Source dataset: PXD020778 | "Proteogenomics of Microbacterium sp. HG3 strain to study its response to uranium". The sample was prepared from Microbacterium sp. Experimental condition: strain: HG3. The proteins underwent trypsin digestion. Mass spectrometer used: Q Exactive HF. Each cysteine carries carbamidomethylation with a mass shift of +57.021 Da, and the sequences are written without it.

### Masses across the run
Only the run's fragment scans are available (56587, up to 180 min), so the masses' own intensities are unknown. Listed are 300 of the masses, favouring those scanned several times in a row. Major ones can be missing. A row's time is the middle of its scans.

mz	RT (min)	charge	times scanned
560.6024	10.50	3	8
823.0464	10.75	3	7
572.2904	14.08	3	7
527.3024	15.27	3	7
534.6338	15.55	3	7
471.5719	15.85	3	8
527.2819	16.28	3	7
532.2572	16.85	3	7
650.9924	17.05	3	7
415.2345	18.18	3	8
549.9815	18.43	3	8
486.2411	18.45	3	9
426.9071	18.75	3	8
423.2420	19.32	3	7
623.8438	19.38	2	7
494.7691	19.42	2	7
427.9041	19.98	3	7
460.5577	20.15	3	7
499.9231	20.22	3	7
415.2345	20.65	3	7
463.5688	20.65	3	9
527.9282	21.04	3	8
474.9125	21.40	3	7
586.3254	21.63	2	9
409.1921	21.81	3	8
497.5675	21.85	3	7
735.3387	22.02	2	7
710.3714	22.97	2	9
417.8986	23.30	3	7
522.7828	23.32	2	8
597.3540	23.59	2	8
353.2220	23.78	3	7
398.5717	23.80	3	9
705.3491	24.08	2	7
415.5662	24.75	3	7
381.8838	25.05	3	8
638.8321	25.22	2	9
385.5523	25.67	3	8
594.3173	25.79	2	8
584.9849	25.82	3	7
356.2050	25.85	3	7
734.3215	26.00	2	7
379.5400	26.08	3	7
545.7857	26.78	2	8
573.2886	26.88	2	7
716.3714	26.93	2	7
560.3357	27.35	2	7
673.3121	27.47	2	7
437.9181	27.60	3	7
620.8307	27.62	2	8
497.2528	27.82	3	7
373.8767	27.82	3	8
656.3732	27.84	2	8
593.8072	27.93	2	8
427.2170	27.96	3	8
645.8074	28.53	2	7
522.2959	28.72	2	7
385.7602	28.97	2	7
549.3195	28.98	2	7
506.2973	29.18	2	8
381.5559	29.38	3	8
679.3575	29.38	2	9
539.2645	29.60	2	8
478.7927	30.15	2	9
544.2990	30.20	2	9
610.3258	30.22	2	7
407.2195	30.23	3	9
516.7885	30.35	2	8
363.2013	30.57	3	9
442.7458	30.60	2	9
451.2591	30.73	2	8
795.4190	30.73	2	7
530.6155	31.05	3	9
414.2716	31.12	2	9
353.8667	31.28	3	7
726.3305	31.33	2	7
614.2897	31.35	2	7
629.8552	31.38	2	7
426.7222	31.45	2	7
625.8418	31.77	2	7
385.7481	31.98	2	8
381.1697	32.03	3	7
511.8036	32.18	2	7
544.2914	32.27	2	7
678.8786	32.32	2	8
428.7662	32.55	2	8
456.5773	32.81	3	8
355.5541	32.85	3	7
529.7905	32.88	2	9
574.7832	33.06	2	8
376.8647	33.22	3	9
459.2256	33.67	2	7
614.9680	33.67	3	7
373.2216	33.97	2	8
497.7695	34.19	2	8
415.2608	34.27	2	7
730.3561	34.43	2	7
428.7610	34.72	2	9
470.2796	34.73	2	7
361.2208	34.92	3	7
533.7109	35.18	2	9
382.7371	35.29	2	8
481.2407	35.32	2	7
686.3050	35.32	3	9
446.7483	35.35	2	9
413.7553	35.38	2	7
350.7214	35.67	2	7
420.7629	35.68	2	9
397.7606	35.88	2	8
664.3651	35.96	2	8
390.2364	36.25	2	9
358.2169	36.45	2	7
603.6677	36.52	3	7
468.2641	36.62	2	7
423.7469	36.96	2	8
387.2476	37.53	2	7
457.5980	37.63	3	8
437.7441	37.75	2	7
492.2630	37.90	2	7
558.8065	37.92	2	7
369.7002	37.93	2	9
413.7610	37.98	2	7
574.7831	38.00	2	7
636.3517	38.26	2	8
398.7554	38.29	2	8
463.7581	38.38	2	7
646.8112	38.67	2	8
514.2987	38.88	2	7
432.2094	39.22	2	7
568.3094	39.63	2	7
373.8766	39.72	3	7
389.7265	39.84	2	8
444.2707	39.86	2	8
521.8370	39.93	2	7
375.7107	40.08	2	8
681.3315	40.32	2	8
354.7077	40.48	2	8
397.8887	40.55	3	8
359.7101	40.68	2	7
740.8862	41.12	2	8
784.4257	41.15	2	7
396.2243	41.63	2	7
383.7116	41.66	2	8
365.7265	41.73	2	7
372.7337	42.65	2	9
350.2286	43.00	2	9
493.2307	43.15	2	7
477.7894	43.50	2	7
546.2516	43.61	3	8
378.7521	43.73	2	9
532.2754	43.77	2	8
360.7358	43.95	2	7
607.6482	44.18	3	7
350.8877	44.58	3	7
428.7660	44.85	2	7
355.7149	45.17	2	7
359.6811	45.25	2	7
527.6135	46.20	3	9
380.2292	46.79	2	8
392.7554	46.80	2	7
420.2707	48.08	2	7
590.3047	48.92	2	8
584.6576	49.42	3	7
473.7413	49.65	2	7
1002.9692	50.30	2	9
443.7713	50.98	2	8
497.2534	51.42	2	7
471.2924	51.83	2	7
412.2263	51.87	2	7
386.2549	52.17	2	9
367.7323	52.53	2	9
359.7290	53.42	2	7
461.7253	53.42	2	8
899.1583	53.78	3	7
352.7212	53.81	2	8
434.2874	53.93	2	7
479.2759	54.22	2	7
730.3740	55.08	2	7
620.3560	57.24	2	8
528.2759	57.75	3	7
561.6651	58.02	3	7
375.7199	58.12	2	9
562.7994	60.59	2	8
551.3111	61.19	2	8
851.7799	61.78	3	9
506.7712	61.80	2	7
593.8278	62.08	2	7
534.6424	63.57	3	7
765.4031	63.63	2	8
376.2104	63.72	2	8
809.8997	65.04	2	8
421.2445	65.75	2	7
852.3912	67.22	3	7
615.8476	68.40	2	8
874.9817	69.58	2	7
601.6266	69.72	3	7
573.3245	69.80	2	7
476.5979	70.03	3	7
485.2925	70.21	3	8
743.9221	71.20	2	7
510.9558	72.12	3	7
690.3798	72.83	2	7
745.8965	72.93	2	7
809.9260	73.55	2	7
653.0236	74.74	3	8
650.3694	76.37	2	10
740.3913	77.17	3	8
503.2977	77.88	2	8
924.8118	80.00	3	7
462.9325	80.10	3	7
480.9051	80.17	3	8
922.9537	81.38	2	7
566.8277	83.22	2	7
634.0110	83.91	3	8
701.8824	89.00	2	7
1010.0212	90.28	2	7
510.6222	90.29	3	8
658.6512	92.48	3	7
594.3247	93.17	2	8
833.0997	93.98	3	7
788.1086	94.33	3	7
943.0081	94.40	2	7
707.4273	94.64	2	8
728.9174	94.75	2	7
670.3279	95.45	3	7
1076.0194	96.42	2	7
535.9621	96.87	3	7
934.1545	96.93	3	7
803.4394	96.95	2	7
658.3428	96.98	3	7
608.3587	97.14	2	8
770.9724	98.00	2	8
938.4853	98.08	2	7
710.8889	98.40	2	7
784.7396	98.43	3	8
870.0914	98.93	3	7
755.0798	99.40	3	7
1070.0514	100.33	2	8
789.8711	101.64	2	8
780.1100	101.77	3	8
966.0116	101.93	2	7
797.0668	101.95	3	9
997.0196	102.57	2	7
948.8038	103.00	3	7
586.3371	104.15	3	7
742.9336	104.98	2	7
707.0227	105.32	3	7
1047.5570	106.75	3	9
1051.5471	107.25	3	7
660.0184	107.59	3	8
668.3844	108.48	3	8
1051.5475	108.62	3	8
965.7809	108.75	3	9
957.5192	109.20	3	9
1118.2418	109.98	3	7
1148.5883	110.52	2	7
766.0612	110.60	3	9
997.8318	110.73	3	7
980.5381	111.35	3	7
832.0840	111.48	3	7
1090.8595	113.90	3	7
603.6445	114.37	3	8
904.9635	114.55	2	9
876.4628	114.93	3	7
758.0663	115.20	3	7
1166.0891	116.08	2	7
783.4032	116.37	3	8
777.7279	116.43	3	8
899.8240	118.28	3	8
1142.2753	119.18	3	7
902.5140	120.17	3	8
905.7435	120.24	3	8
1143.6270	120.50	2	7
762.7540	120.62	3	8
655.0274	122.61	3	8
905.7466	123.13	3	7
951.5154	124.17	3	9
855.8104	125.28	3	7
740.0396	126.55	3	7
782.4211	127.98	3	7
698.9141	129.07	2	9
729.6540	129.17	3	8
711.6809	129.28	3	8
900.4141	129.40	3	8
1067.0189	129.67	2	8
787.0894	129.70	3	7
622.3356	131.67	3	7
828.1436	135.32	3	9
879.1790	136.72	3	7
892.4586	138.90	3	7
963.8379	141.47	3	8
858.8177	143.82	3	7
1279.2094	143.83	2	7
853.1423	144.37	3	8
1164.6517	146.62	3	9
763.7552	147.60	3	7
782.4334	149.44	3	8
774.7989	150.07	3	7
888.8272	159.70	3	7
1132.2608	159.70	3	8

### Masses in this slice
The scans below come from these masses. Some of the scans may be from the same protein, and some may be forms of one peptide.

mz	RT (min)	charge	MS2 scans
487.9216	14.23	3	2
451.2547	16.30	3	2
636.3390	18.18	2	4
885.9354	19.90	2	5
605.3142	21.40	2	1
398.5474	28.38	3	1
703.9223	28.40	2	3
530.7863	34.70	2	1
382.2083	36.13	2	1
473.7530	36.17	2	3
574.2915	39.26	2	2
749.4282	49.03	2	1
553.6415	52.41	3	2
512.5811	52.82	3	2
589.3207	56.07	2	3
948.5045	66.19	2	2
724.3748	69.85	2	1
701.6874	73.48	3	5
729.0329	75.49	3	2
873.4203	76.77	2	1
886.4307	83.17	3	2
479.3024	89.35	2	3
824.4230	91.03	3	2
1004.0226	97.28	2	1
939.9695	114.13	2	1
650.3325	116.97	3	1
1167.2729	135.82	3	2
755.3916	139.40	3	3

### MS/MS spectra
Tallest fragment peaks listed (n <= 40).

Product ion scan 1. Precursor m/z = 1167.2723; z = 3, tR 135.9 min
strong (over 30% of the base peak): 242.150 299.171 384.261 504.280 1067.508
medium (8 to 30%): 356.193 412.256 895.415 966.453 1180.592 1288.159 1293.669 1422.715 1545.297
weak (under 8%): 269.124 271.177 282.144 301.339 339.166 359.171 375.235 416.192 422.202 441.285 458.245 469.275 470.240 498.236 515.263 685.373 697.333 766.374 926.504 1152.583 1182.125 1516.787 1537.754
First choice: IQGIGPNFVPDVLDREVLDEILTAEFDESIR
Confidence in the match: 99%
Close rivals: none in contention
From: Cysteine synthase (cysK, A0AAJ5SL78, Microbacterium maritypicum)
Assignments: 375.235 (y(3)); 504.280 (y(4)); 766.374 (y(6)); 895.415 (y(7)); 966.453 (y(8)); 1067.508 (y(9)); 1180.592 (y(10)); 1293.669 (y(11)); 1422.715 (y(12)); 1537.754 (y(13)); 242.150 (b(2)); 299.171 (b(3)); 412.256 (b(4)); 469.275 (b(5)); 926.504 (b(9)); 282.144 (b(3)-17); 271.177 (a(3)); 384.261 (a(4)); 441.285 (a(5)); 269.124 (internal-GPN); 356.193 (internal-QGIG); 359.171 (internal-PNF); 416.192 (internal-GPNF)

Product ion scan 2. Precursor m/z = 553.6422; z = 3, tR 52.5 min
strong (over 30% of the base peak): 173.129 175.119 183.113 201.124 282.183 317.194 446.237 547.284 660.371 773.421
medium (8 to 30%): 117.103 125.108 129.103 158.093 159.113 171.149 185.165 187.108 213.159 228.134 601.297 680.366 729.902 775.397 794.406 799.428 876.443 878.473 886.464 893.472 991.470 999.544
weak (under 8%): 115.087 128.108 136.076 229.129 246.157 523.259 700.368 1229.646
First choice: ISVVLRDTDLTEAAR
Confidence in the match: 99%
Close rivals: none in contention
From: Aspartate kinase (NMQ05_13965, A0ACD4B3Z8, Microbacterium maritypicum)
Assignments: 175.119 (y(1)); 246.157 (y(2)); 317.194 (y(3)); 446.237 (y(4)); 547.284 (y(5)); 660.371 (y(6)); 775.397 (y(7)); 876.443 (y(8)); 991.470 (y(9)); 680.366 (y(12)^2); 729.902 (y(13)^2); 773.421 (y(14)^2); 201.124 (b(2)); 999.544 (b(9)); 158.093 (y(1)-17); 229.129 (y(2)-17); 183.113 (b(2)-18); 282.183 (b(3)-18); 173.129 (a(2)); 159.113 (internal-SV-28); 185.165 (internal-VL-28); 187.108 (internal-SV); 213.159 (internal-VL)

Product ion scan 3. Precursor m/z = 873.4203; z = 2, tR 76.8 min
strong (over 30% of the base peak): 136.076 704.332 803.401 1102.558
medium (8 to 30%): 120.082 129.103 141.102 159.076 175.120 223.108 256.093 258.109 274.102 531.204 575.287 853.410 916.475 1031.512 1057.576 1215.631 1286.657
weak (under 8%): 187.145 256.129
First choice: ASDADAIADLVEQSGQR
Confidence in the match: 99%
Close rivals: none in contention
Assignments: 175.120 (y(1)); 575.287 (y(5)); 704.332 (y(6)); 803.401 (y(7)); 916.475 (y(8)); 1031.512 (y(9)); 1102.558 (y(10)); 1215.631 (y(11)); 1286.657 (y(12)); 159.076 (b(2)); 274.102 (b(3)); 531.204 (b(6)); 256.093 (b(3)-18); 258.109 (internal-EQ)

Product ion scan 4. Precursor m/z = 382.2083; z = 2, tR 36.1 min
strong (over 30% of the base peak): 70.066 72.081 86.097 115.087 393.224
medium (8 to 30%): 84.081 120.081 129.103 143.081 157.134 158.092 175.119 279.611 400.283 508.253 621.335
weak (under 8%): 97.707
First choice: AALDFAR
Confidence in the match: 98%
Close rivals: none in contention
Assignments: 175.119 (y(1)); 393.224 (y(3)); 508.253 (y(4)); 621.335 (y(5)); 143.081 (b(2)); 158.092 (y(1)-17); 115.087 (a(2)); 86.097 (imm. L/I); 120.081 (imm. F)

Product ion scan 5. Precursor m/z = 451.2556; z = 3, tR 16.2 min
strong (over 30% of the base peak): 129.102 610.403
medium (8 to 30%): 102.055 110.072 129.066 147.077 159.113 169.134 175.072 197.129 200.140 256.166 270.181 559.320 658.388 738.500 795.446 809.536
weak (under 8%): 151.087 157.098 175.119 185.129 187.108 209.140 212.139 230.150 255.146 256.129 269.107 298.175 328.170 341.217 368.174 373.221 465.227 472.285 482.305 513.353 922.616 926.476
First choice: KTPVMHVSVTPR
Confidence in the match: 99%
Close rivals: none in contention
Assignments: 175.119 (y(1)); 373.221 (y(3)); 472.285 (y(4)); 559.320 (y(5)); 658.388 (y(6)); 795.446 (y(7)); 230.150 (b(2)); 255.146 (y(2)-17); 212.139 (b(2)-18); 298.175 (internal-TPV); 328.170 (internal-PVM); 368.174 (internal-VMH); 465.227 (internal-PVMH); 110.072 (imm. H)
Probable co-eluting peptide: SSVGVIAKPPIRK (3+), giving 175.072 (b(2)); 513.353 (y(4)); 610.403 (y(5)); 738.500 (y(6)); 809.536 (y(7)); 922.616 (y(8))

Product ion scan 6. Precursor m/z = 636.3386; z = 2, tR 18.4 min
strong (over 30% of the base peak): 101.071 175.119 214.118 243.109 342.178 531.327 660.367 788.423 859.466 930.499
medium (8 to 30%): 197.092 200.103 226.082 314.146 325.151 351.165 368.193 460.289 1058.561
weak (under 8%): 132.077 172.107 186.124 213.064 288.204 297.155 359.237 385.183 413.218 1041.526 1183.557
First choice: VNQAAQEATAIR
Confidence in the match: 99%
Close rivals: none in contention
From: Cell division initiation protein (NMQ05_02775, A0ACD4B890, Microbacterium maritypicum)
Assignments: 175.119 (y(1)); 288.204 (y(2)); 359.237 (y(3)); 460.289 (y(4)); 531.327 (y(5)); 660.367 (y(6)); 788.423 (y(7)); 859.466 (y(8)); 930.499 (y(9)); 1058.561 (y(10)); 214.118 (b(2)); 342.178 (b(3)); 413.218 (b(4)); 1041.526 (y(10)-17); 197.092 (b(2)-17); 325.151 (b(3)-17); 186.124 (a(2)); 172.107 (internal-QA-28); 200.103 (internal-QA); 243.109 (internal-NQ); 314.146 (internal-NQA); 385.183 (internal-NQAA); 101.071 (imm. Q)

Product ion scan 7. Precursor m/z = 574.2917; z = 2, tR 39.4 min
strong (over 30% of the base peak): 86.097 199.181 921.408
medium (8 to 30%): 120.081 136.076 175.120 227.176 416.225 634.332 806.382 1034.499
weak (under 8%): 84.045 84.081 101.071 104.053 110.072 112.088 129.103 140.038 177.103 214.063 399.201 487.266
First choice: IIDGDFAPGSR
Confidence in the match: 99%
Close rivals: none in contention
From: GntR family transcriptional regulator (PWF71_02215, A0AAJ5VC51, Microbacterium maritypicum)
Assignments: 175.120 (y(1)); 416.225 (y(4)); 487.266 (y(5)); 634.332 (y(6)); 806.382 (y(8)); 921.408 (y(9)); 1034.499 (y(10)); 227.176 (b(2)); 399.201 (y(4)-17); 199.181 (a(2)); 86.097 (imm. L/I); 112.088 (imm. R-17); 120.081 (imm. F)

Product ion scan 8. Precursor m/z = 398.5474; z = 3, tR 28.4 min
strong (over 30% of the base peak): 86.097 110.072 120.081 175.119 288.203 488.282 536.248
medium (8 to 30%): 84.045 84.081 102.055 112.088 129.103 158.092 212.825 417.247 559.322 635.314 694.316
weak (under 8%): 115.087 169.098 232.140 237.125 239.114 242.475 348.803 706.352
First choice: TYRDVAAELR
Confidence in the match: 99%
Close rivals: none in contention
From: GntR family transcriptional regulator (PWF71_02215, A0AAJ5VC51, Microbacterium maritypicum)
Assignments: 175.119 (y(1)); 288.203 (y(2)); 417.247 (y(3)); 488.282 (y(4)); 559.322 (y(5)); 536.248 (b(4)); 635.314 (b(5)); 706.352 (b(6)); 158.092 (y(1)-17); 237.125 (a(2)); 84.045 (imm. E-18); 86.097 (imm. L/I); 102.055 (imm. E); 112.088 (imm. R-17)

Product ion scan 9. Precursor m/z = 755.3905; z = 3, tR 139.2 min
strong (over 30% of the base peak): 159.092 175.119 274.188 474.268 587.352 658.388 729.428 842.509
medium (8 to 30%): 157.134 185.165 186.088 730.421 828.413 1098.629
First choice: VLDNDVTAWSSSFLAALAEVR
Confidence in the match: 90%
Close rivals: none in contention
Assignments: 175.119 (y(1)); 274.188 (y(2)); 474.268 (y(4)); 587.352 (y(5)); 658.388 (y(6)); 729.428 (y(7)); 842.509 (y(8)); 828.413 (b(8)); 185.165 (a(2)); 159.092 (imm. W)

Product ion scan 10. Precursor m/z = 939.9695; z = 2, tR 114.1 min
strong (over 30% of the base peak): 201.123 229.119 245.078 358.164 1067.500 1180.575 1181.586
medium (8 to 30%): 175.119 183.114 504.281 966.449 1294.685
Relative to scan 1, the neutral mass is about 1620.87 Da lighter. The peaks in common include that scan's y(4), y(8), y(9) and y(10).
First choice: EVLDEILTAEFDESIR
Confidence in the match: 90%
Close rivals: none in contention
From: Cysteine synthase (cysK, A0AAJ5SL78, Microbacterium maritypicum)
Assignments: 175.119 (y(1)); 504.281 (y(4)); 966.449 (y(8)); 1067.500 (y(9)); 1180.575 (y(10)); 229.119 (b(2)); 201.123 (a(2)); 245.078 (internal-DE); 358.164 (internal-LDE)

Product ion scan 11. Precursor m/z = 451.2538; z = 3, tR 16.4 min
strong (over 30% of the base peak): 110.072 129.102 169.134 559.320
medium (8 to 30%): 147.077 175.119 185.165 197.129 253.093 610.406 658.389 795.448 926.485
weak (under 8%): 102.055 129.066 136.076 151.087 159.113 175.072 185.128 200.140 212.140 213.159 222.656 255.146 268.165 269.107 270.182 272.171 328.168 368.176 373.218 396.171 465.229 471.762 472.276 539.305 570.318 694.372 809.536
Same precursor as scan 5 and at about the same time. Recurring here: that scan's y(1), y(3), y(5), y(6) and y(7).
First choice: KTPVMHVSVTPR
Confidence in the match: 99%
Close rivals: none in contention
Assignments: 175.119 (y(1)); 272.171 (y(2)); 373.218 (y(3)); 559.320 (y(5)); 658.389 (y(6)); 795.448 (y(7)); 926.485 (y(8)); 694.372 (b(6)); 255.146 (y(2)-17); 212.140 (b(2)-18); 539.305 (b(5)-18); 328.168 (internal-PVM); 368.176 (internal-VMH); 465.229 (internal-PVMH); 110.072 (imm. H)

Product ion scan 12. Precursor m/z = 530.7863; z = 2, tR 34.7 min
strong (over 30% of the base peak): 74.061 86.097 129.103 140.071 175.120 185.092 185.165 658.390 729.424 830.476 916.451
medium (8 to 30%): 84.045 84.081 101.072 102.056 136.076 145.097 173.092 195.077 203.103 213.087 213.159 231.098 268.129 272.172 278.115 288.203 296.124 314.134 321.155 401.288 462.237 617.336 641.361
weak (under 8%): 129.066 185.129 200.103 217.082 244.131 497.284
First choice: ETTAQEILR
Confidence in the match: 99%
Close rivals: none in contention
From: Cysteine synthase (cysK, A0AAJ5SL78, Microbacterium maritypicum)
Assignments: 175.120 (y(1)); 288.203 (y(2)); 401.288 (y(3)); 658.390 (y(5)); 729.424 (y(6)); 830.476 (y(7)); 231.098 (b(2)); 641.361 (y(5)-17); 213.087 (b(2)-18); 314.134 (b(3)-18); 102.056 (a(1)); 203.103 (a(2)); 145.097 (internal-TA-28); 173.092 (internal-TA); 200.103 (internal-AQ); 74.061 (imm. T); 84.045 (imm. E-18); 86.097 (imm. L/I); 101.072 (imm. Q)

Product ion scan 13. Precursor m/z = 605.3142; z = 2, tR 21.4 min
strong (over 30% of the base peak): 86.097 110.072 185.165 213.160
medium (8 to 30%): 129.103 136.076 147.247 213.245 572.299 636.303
First choice: VILTM[+15.9949]PASM[+15.9949]SK
Confidence in the match: 60%
Close rivals: none in contention
From: Cysteine synthase (cysK, A0AAJ5SL78, Microbacterium maritypicum), if the peptide is right
Assignments: 636.303 (y(6)); 213.160 (b(2)); 129.103 (y(1)-18); 185.165 (a(2)); 86.097 (imm. L/I)

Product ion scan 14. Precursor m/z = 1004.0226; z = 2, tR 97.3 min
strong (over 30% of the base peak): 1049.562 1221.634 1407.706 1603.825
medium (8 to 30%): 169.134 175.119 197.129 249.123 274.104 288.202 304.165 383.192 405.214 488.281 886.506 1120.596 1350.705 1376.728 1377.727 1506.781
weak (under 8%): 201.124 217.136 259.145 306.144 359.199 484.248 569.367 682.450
First choice: unassigned
Some peaks fit a peptide that may have been co-isolated: VGFTPVGETAYGEVIAEIR (2+), giving 175.119 (y(1)); 288.202 (y(2)); 304.165 (b(3)); 405.214 (b(4)); 488.281 (y(4)); 1049.562 (y(9)); 1120.596 (y(10)); 1407.706 (y(13)); 1506.781 (y(14)); 1603.825 (y(15))

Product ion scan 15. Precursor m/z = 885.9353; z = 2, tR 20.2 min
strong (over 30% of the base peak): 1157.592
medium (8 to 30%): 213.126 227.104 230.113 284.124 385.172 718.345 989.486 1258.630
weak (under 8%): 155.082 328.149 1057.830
First choice: TQGPETPAGTLSGGNQQK
Confidence in the match: 90%
Close rivals: none in contention
Assignments: 718.345 (y(7)); 989.486 (y(10)); 1157.592 (y(12)); 1258.630 (y(13)); 230.113 (b(2)); 155.082 (internal-GP); 227.104 (internal-PE); 284.124 (internal-GPE); 328.149 (internal-PET); 385.172 (internal-GPET)

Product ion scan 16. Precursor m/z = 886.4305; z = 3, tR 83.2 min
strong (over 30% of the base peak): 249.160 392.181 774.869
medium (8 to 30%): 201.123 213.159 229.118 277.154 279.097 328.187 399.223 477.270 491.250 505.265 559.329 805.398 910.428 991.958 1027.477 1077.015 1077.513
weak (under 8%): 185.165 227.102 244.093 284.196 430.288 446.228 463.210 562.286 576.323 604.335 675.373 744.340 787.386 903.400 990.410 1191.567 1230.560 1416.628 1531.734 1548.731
First choice: LYDIVAYGVDPETSTIDMDEVRR
Confidence in the match: 90%
Close rivals: none in contention
Assignments: 430.288 (y(3)); 559.329 (y(4)); 805.398 (y(6)); 1548.731 (y(13)); 774.869 (y(13)^2); 910.428 (y(16)^2); 991.958 (y(17)^2); 1027.477 (y(18)^2); 1077.015 (y(19)^2); 277.154 (b(2)); 392.181 (b(3)); 505.265 (b(4)); 604.335 (b(5)); 675.373 (b(6)); 787.386 (y(6)-18); 903.400 (y(7)-17); 249.160 (a(2)); 477.270 (a(4)); 185.165 (internal-IV-28); 201.123 (internal-DI-28); 213.159 (internal-IV); 227.102 (internal-PE); 229.118 (internal-DI); 279.097 (internal-YD); 284.196 (internal-IVA); 328.187 (internal-DIV); 399.223 (internal-DIVA); 491.250 (internal-YDIV); 1077.513 (y(19)^2 isotope)

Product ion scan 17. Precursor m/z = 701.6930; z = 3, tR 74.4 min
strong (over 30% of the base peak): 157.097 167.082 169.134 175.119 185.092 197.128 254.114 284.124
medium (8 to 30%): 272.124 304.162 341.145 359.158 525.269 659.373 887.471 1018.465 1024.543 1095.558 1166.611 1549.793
First choice: PSSSPVPDAVAAHLDHFLSR
Confidence in the match: 90%
Close rivals: none in contention
Assignments: 175.119 (y(1)); 659.373 (y(5)); 887.471 (y(7)); 1024.543 (y(8)); 1095.558 (y(9)); 1166.611 (y(10)); 185.092 (b(2)); 272.124 (b(3)); 359.158 (b(4)); 167.082 (b(2)-18); 254.114 (b(3)-18); 341.145 (b(4)-18); 157.097 (a(2)); 169.134 (internal-PV-28); 197.128 (internal-PV); 284.124 (internal-PDA); 525.269 (internal-PDAVAA)

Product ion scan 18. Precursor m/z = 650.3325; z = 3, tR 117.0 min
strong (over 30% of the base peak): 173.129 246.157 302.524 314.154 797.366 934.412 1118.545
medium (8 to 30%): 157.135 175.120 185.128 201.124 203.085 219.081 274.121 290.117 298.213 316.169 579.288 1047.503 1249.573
First choice: ISMALLAMAIHSMGFEAR
Confidence in the match: 99%
Close rivals: none in contention
From: Aspartate kinase (NMQ05_13965, A0ACD4B3Z8, Microbacterium maritypicum)
Assignments: 175.120 (y(1)); 246.157 (y(2)); 579.288 (y(5)); 797.366 (y(7)); 934.412 (y(8)); 1047.503 (y(9)); 1118.545 (y(10)); 1249.573 (y(11)); 201.124 (b(2)); 314.154 (b(3)-18); 173.129 (a(2)); 157.135 (internal-AL-28); 185.128 (internal-AL); 203.085 (internal-MA); 219.081 (internal-SM); 274.121 (internal-AMA); 290.117 (internal-SMA); 298.213 (internal-ALL); 316.169 (internal-MAL)

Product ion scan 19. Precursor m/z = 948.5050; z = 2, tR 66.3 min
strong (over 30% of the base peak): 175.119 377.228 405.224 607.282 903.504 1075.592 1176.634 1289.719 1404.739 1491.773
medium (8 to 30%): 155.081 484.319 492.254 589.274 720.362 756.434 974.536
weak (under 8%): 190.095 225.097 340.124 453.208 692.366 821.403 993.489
First choice: PGIHSDITTAFGNTPLVR
Confidence in the match: 99%
Close rivals: none in contention
From: Cysteine synthase (cysK, A0AAJ5SL78, Microbacterium maritypicum)
Assignments: 175.119 (y(1)); 484.319 (y(4)); 756.434 (y(7)); 903.504 (y(8)); 974.536 (y(9)); 1075.592 (y(10)); 1176.634 (y(11)); 1289.719 (y(12)); 1404.739 (y(13)); 1491.773 (y(14)); 155.081 (b(2)); 405.224 (b(4)); 492.254 (b(5)); 607.282 (b(6)); 720.362 (b(7)); 821.403 (b(8)); 993.489 (b(10)); 589.274 (b(6)-18); 377.228 (a(4)); 692.366 (a(7)); 225.097 (internal-HS); 340.124 (internal-HSD); 453.208 (internal-IHSD)

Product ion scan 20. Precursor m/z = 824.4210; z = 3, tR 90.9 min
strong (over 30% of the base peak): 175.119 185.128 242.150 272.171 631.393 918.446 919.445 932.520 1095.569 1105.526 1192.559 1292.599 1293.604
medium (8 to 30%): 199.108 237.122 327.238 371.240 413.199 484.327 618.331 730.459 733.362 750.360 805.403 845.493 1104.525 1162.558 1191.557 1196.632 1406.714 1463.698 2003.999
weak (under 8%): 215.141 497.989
First choice: MKFSGAQPTVDLTYSDVFLVPR
Confidence in the match: 90%
Close rivals: none in contention
Assignments: 175.119 (y(1)); 272.171 (y(2)); 371.240 (y(3)); 484.327 (y(4)); 631.393 (y(5)); 730.459 (y(6)); 845.493 (y(7)); 932.520 (y(8)); 1196.632 (y(10)); 750.360 (b(7)); 1162.558 (b(11)); 1406.714 (y(12)-18)

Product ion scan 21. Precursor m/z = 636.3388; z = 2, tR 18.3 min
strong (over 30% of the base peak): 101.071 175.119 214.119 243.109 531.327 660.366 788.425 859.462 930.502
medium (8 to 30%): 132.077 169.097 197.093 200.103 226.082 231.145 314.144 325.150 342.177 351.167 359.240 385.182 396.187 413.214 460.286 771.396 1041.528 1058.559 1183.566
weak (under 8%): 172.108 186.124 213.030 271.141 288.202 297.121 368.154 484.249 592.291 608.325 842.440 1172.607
Same precursor as scan 6 and at about the same time. Recurring here: that scan's y(3), y(4), y(5), y(6), y(7), y(8), y(9) and y(10).
First choice: VNQAAQEATAIR
Confidence in the match: 99%
Close rivals: none in contention
From: Cell division initiation protein (NMQ05_02775, A0ACD4B890, Microbacterium maritypicum)
Assignments: 175.119 (y(1)); 288.202 (y(2)); 359.240 (y(3)); 460.286 (y(4)); 531.327 (y(5)); 660.366 (y(6)); 788.425 (y(7)); 859.462 (y(8)); 930.502 (y(9)); 1058.559 (y(10)); 1172.607 (y(11)); 214.119 (b(2)); 342.177 (b(3)); 413.214 (b(4)); 484.249 (b(5)); 771.396 (y(7)-17); 842.440 (y(8)-17); 1041.528 (y(10)-17); 197.093 (b(2)-17); 325.150 (b(3)-17); 396.187 (b(4)-17); 186.124 (a(2)); 172.108 (internal-QA-28); 200.103 (internal-QA); 243.109 (internal-NQ); 271.141 (internal-QAA); 314.144 (internal-NQA); 385.182 (internal-NQAA); 101.071 (imm. Q)

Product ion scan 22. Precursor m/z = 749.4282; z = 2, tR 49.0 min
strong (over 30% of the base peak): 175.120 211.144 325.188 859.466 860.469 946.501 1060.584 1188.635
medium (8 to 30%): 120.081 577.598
First choice: LPVGALSPAAATTTAR at M+1
Confidence in the match: 90%
Close rivals: none in contention
Assignments: 175.120 (y(1)); 859.466 (y(9)); 946.501 (y(10)); 211.144 (b(2)); 325.188 (internal-PVGA); 860.469 (y(9) isotope)

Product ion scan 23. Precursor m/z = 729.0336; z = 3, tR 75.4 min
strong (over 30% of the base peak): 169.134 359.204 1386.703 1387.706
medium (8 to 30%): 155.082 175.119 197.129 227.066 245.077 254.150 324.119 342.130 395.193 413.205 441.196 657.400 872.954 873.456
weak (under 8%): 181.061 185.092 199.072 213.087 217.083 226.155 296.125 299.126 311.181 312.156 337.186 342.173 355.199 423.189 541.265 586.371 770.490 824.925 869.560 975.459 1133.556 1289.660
First choice: EDPVPGVTGELVSGAFRDPSR
Confidence in the match: 90%
Close rivals: none in contention
Assignments: 175.119 (y(1)); 359.204 (y(3)); 872.954 (y(17)^2); 245.077 (b(2)); 342.130 (b(3)); 441.196 (b(4)); 975.459 (y(9)-17); 227.066 (b(2)-18); 324.119 (b(3)-18); 423.189 (b(4)-18); 217.083 (a(2)); 413.205 (a(4)); 155.082 (internal-PG); 169.134 (internal-PV-28); 185.092 (internal-PS); 197.129 (internal-PV); 213.087 (internal-DP); 254.150 (internal-VPG); 312.156 (internal-DPV); 355.199 (internal-PGVT); 541.265 (internal-PGVTGE); 873.456 (y(17)^2 isotope)

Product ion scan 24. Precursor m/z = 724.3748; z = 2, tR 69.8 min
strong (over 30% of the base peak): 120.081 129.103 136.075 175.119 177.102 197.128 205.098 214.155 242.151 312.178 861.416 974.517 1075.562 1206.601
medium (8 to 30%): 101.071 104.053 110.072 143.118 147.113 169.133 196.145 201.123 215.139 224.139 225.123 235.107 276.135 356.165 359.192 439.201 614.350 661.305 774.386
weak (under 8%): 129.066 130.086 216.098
First choice: QLMTLSLSFDHR
Confidence in the match: 99%
Close rivals: none in contention
Assignments: 175.119 (y(1)); 312.178 (y(2)); 661.305 (y(5)); 774.386 (y(6)); 861.416 (y(7)); 974.517 (y(8)); 1075.562 (y(9)); 1206.601 (y(10)); 242.151 (b(2)); 224.139 (b(2)-18); 225.123 (b(2)-17); 356.165 (b(3)-17); 101.071 (a(1)); 214.155 (a(2)); 197.128 (internal-TL-18); 201.123 (internal-LS); 215.139 (internal-TL); 235.107 (internal-SF); 104.053 (imm. M); 110.072 (imm. H); 120.081 (imm. F)

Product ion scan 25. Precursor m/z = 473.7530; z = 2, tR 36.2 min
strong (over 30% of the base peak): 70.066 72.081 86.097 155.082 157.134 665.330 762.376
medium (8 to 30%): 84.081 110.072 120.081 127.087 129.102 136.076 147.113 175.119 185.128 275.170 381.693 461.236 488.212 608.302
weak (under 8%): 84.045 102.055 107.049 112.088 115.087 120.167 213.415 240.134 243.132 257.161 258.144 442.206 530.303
First choice: ALPGFGEQK
Confidence in the match: 99%
Close rivals: none in contention
From: Fe-S cluster assembly protein HesB (PWF71_15500, A0AAJ6AML5, Microbacterium maritypicum)
Assignments: 147.113 (y(1)); 275.170 (y(2)); 461.236 (y(4)); 608.302 (y(5)); 665.330 (y(6)); 762.376 (y(7)); 381.693 (y(7)^2); 185.128 (b(2)); 129.102 (y(1)-18); 257.161 (y(2)-18); 258.144 (y(2)-17); 157.134 (a(2)); 127.087 (internal-PG-28); 155.082 (internal-PG); 488.212 (internal-PGFGE); 70.066 (imm. P); 84.045 (imm. E-18); 84.081 (imm. K-17); 86.097 (imm. L/I); 102.055 (imm. E); 120.081 (imm. F)

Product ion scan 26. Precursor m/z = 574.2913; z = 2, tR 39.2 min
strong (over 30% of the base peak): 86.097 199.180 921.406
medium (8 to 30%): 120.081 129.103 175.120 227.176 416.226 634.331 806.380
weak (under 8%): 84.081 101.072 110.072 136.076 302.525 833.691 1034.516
Same precursor as scan 7 and at about the same time. The peaks in common include scan 7's b(2), y(1), y(4), y(6), y(8) and y(9).
First choice: IIDGDFAPGSR
Confidence in the match: 99%
Close rivals: none in contention
From: GntR family transcriptional regulator (PWF71_02215, A0AAJ5VC51, Microbacterium maritypicum)
Assignments: 175.120 (y(1)); 416.226 (y(4)); 634.331 (y(6)); 806.380 (y(8)); 921.406 (y(9)); 227.176 (b(2)); 199.180 (a(2)); 86.097 (imm. L/I); 120.081 (imm. F)

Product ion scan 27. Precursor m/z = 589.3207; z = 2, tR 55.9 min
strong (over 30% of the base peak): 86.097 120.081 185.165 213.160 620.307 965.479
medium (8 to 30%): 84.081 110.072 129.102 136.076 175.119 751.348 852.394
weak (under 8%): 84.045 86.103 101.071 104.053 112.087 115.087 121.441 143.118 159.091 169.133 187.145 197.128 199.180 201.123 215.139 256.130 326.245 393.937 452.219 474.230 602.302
First choice: VILTMPASMSK
Confidence in the match: 99%
Close rivals: none in contention
From: Cysteine synthase (cysK, A0AAJ5SL78, Microbacterium maritypicum)
Assignments: 452.219 (y(4)); 620.307 (y(6)); 751.348 (y(7)); 852.394 (y(8)); 965.479 (y(9)); 213.160 (b(2)); 326.245 (b(3)); 129.102 (y(1)-18); 602.302 (y(6)-18); 185.165 (a(2)); 187.145 (internal-LT-28); 197.128 (internal-LT-18); 215.139 (internal-LT); 256.130 (internal-PAS); 84.081 (imm. K-17); 86.097 (imm. L/I); 104.053 (imm. M)

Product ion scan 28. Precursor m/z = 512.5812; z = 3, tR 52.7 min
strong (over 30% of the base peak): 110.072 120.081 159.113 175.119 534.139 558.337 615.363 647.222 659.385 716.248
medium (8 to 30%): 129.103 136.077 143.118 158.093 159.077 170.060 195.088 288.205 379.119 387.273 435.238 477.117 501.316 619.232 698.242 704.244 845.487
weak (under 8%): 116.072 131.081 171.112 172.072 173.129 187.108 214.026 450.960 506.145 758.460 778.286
First choice: ASASADGGWGLQM[+15.9949]LR
Confidence in the match: 45%
Close rivals: none in contention
Assignments: 175.119 (y(1)); 288.205 (y(2)); 435.238 (y(3)); 159.077 (b(2)); 158.093 (y(1)-17); 131.081 (a(2))

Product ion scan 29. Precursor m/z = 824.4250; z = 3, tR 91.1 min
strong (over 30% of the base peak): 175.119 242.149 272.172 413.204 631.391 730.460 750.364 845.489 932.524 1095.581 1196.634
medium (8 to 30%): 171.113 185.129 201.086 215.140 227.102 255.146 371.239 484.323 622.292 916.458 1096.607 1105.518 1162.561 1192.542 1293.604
Same precursor as scan 20 and at about the same time. The peaks in common include that scan's y(2), y(3), y(4), y(5), y(6), y(7), y(8) and y(10).
First choice: MKFSGAQPTVDLTYSDVFLVPR
Confidence in the match: 99%
Close rivals: none in contention
Assignments: 175.119 (y(1)); 272.172 (y(2)); 371.239 (y(3)); 484.323 (y(4)); 631.391 (y(5)); 730.460 (y(6)); 845.489 (y(7)); 932.524 (y(8)); 1095.581 (y(9)); 1196.634 (y(10)); 622.292 (b(6)); 750.364 (b(7)); 1162.561 (b(11)); 255.146 (y(2)-17); 215.140 (internal-LT); 413.204 (internal-PTVD)

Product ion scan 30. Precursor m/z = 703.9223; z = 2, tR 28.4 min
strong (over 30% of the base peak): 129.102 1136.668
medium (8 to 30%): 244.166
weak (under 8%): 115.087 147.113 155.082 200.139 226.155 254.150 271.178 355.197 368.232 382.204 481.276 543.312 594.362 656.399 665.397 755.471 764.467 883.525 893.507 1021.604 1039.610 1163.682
First choice: AAKPGVQVIAVEPK
Confidence in the match: 99%
Close rivals: none in contention
From: Cysteine synthase (cysK, A0AAJ5SL78, Microbacterium maritypicum)
Assignments: 147.113 (y(1)); 244.166 (y(2)); 543.312 (y(5)); 656.399 (y(6)); 755.471 (y(7)); 883.525 (y(8)); 1039.610 (y(10)); 1136.668 (y(11)); 271.178 (b(3)); 368.232 (b(4)); 1163.682 (b(12)); 129.102 (y(1)-18); 226.155 (y(2)-18); 355.197 (y(3)-18); 1021.604 (y(10)-18); 254.150 (b(3)-17); 115.087 (a(2)); 481.276 (internal-PGVQV); 594.362 (internal-PGVQVI)

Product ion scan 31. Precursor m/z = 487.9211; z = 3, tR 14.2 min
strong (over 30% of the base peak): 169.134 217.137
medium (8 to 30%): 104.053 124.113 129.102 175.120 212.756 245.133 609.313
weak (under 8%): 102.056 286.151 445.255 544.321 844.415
First choice: LMTSAREEVAAQR
Confidence in the match: 90%
Close rivals: none in contention
From: Cell division initiation protein (NMQ05_02775, A0ACD4B890, Microbacterium maritypicum)
Assignments: 175.120 (y(1)); 445.255 (y(4)); 544.321 (y(5)); 609.313 (y(11)^2); 245.133 (b(2)); 286.151 (y(2)-17); 217.137 (a(2)); 102.056 (imm. E); 104.053 (imm. M)

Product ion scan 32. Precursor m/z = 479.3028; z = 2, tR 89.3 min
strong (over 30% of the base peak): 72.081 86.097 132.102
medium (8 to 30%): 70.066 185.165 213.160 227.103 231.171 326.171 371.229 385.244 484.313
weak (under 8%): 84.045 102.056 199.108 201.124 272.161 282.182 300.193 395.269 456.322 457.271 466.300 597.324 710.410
First choice: no reliable match

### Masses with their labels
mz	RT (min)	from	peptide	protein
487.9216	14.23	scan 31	LMTSAREEVAAQR	Cell division initiation protein (A0ACD4B890)
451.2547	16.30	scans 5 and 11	KTPVMHVSVTPR	-
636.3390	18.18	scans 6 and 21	VNQAAQEATAIR	Cell division initiation protein (A0ACD4B890)
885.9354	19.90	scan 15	TQGPETPAGTLSGGNQQK	-
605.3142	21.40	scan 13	VILTM[+15.9949]PASM[+15.9949]SK (uncertain)	cysK, if the peptide is right
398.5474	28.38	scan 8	TYRDVAAELR	GntR family transcriptional regulator (A0AAJ5VC51)
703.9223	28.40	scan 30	AAKPGVQVIAVEPK	cysK
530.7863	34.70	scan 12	ETTAQEILR	cysK
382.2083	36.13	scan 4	AALDFAR	-
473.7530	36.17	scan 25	ALPGFGEQK	Fe-S cluster assembly protein HesB (A0AAJ6AML5)
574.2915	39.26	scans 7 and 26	IIDGDFAPGSR	GntR family transcriptional regulator (A0AAJ5VC51)
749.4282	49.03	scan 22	LPVGALSPAAATTTAR at M+1	-
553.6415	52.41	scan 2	ISVVLRDTDLTEAAR	Aspartate kinase (A0ACD4B3Z8)
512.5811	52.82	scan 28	ASASADGGWGLQM[+15.9949]LR (only a guess)	-
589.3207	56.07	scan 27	VILTMPASMSK	cysK
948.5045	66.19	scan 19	PGIHSDITTAFGNTPLVR	cysK
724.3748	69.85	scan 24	QLMTLSLSFDHR	-
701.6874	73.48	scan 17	PSSSPVPDAVAAHLDHFLSR	-
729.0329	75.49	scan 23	EDPVPGVTGELVSGAFRDPSR	-
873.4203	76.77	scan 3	ASDADAIADLVEQSGQR	-
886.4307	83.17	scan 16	LYDIVAYGVDPETSTIDMDEVRR	-
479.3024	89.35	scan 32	unknown	-
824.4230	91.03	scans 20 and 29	MKFSGAQPTVDLTYSDVFLVPR	-
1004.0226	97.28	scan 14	unknown	-
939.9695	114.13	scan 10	EVLDEILTAEFDESIR	cysK
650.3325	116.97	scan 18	ISMALLAMAIHSMGFEAR	Aspartate kinase (A0ACD4B3Z8)
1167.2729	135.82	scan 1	IQGIGPNFVPDVLDREVLDEILTAEFDESIR	cysK
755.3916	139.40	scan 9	VLDNDVTAWSSSFLAALAEVR	-

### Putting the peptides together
- Scans 1, 10, 12, 19, 27 and 30: 6 peptides of Cysteine synthase (cysK, A0AAJ5SL78, Microbacterium maritypicum). These scans cover residues 2-19, 91-101, 157-165, 193-206 and 221-251 of its 312 residues. Scan 13 may belong here too.
- Scans 2 and 18: 2 peptides of Aspartate kinase (NMQ05_13965, A0ACD4B3Z8, Microbacterium maritypicum). These scans cover residues 76-93 and 390-404 of its 426 residues.
- Scans 6, 21 and 31: 2 peptides of Cell division initiation protein (NMQ05_02775, A0ACD4B890, Microbacterium maritypicum). These scans cover residues 156-168 and 215-226 of its 467 residues.
- Scans 7, 8 and 26: 2 peptides of GntR family transcriptional regulator (PWF71_02215, A0AAJ5VC51, Microbacterium maritypicum). These scans cover residues 15-25 and 143-152 of its 212 residues.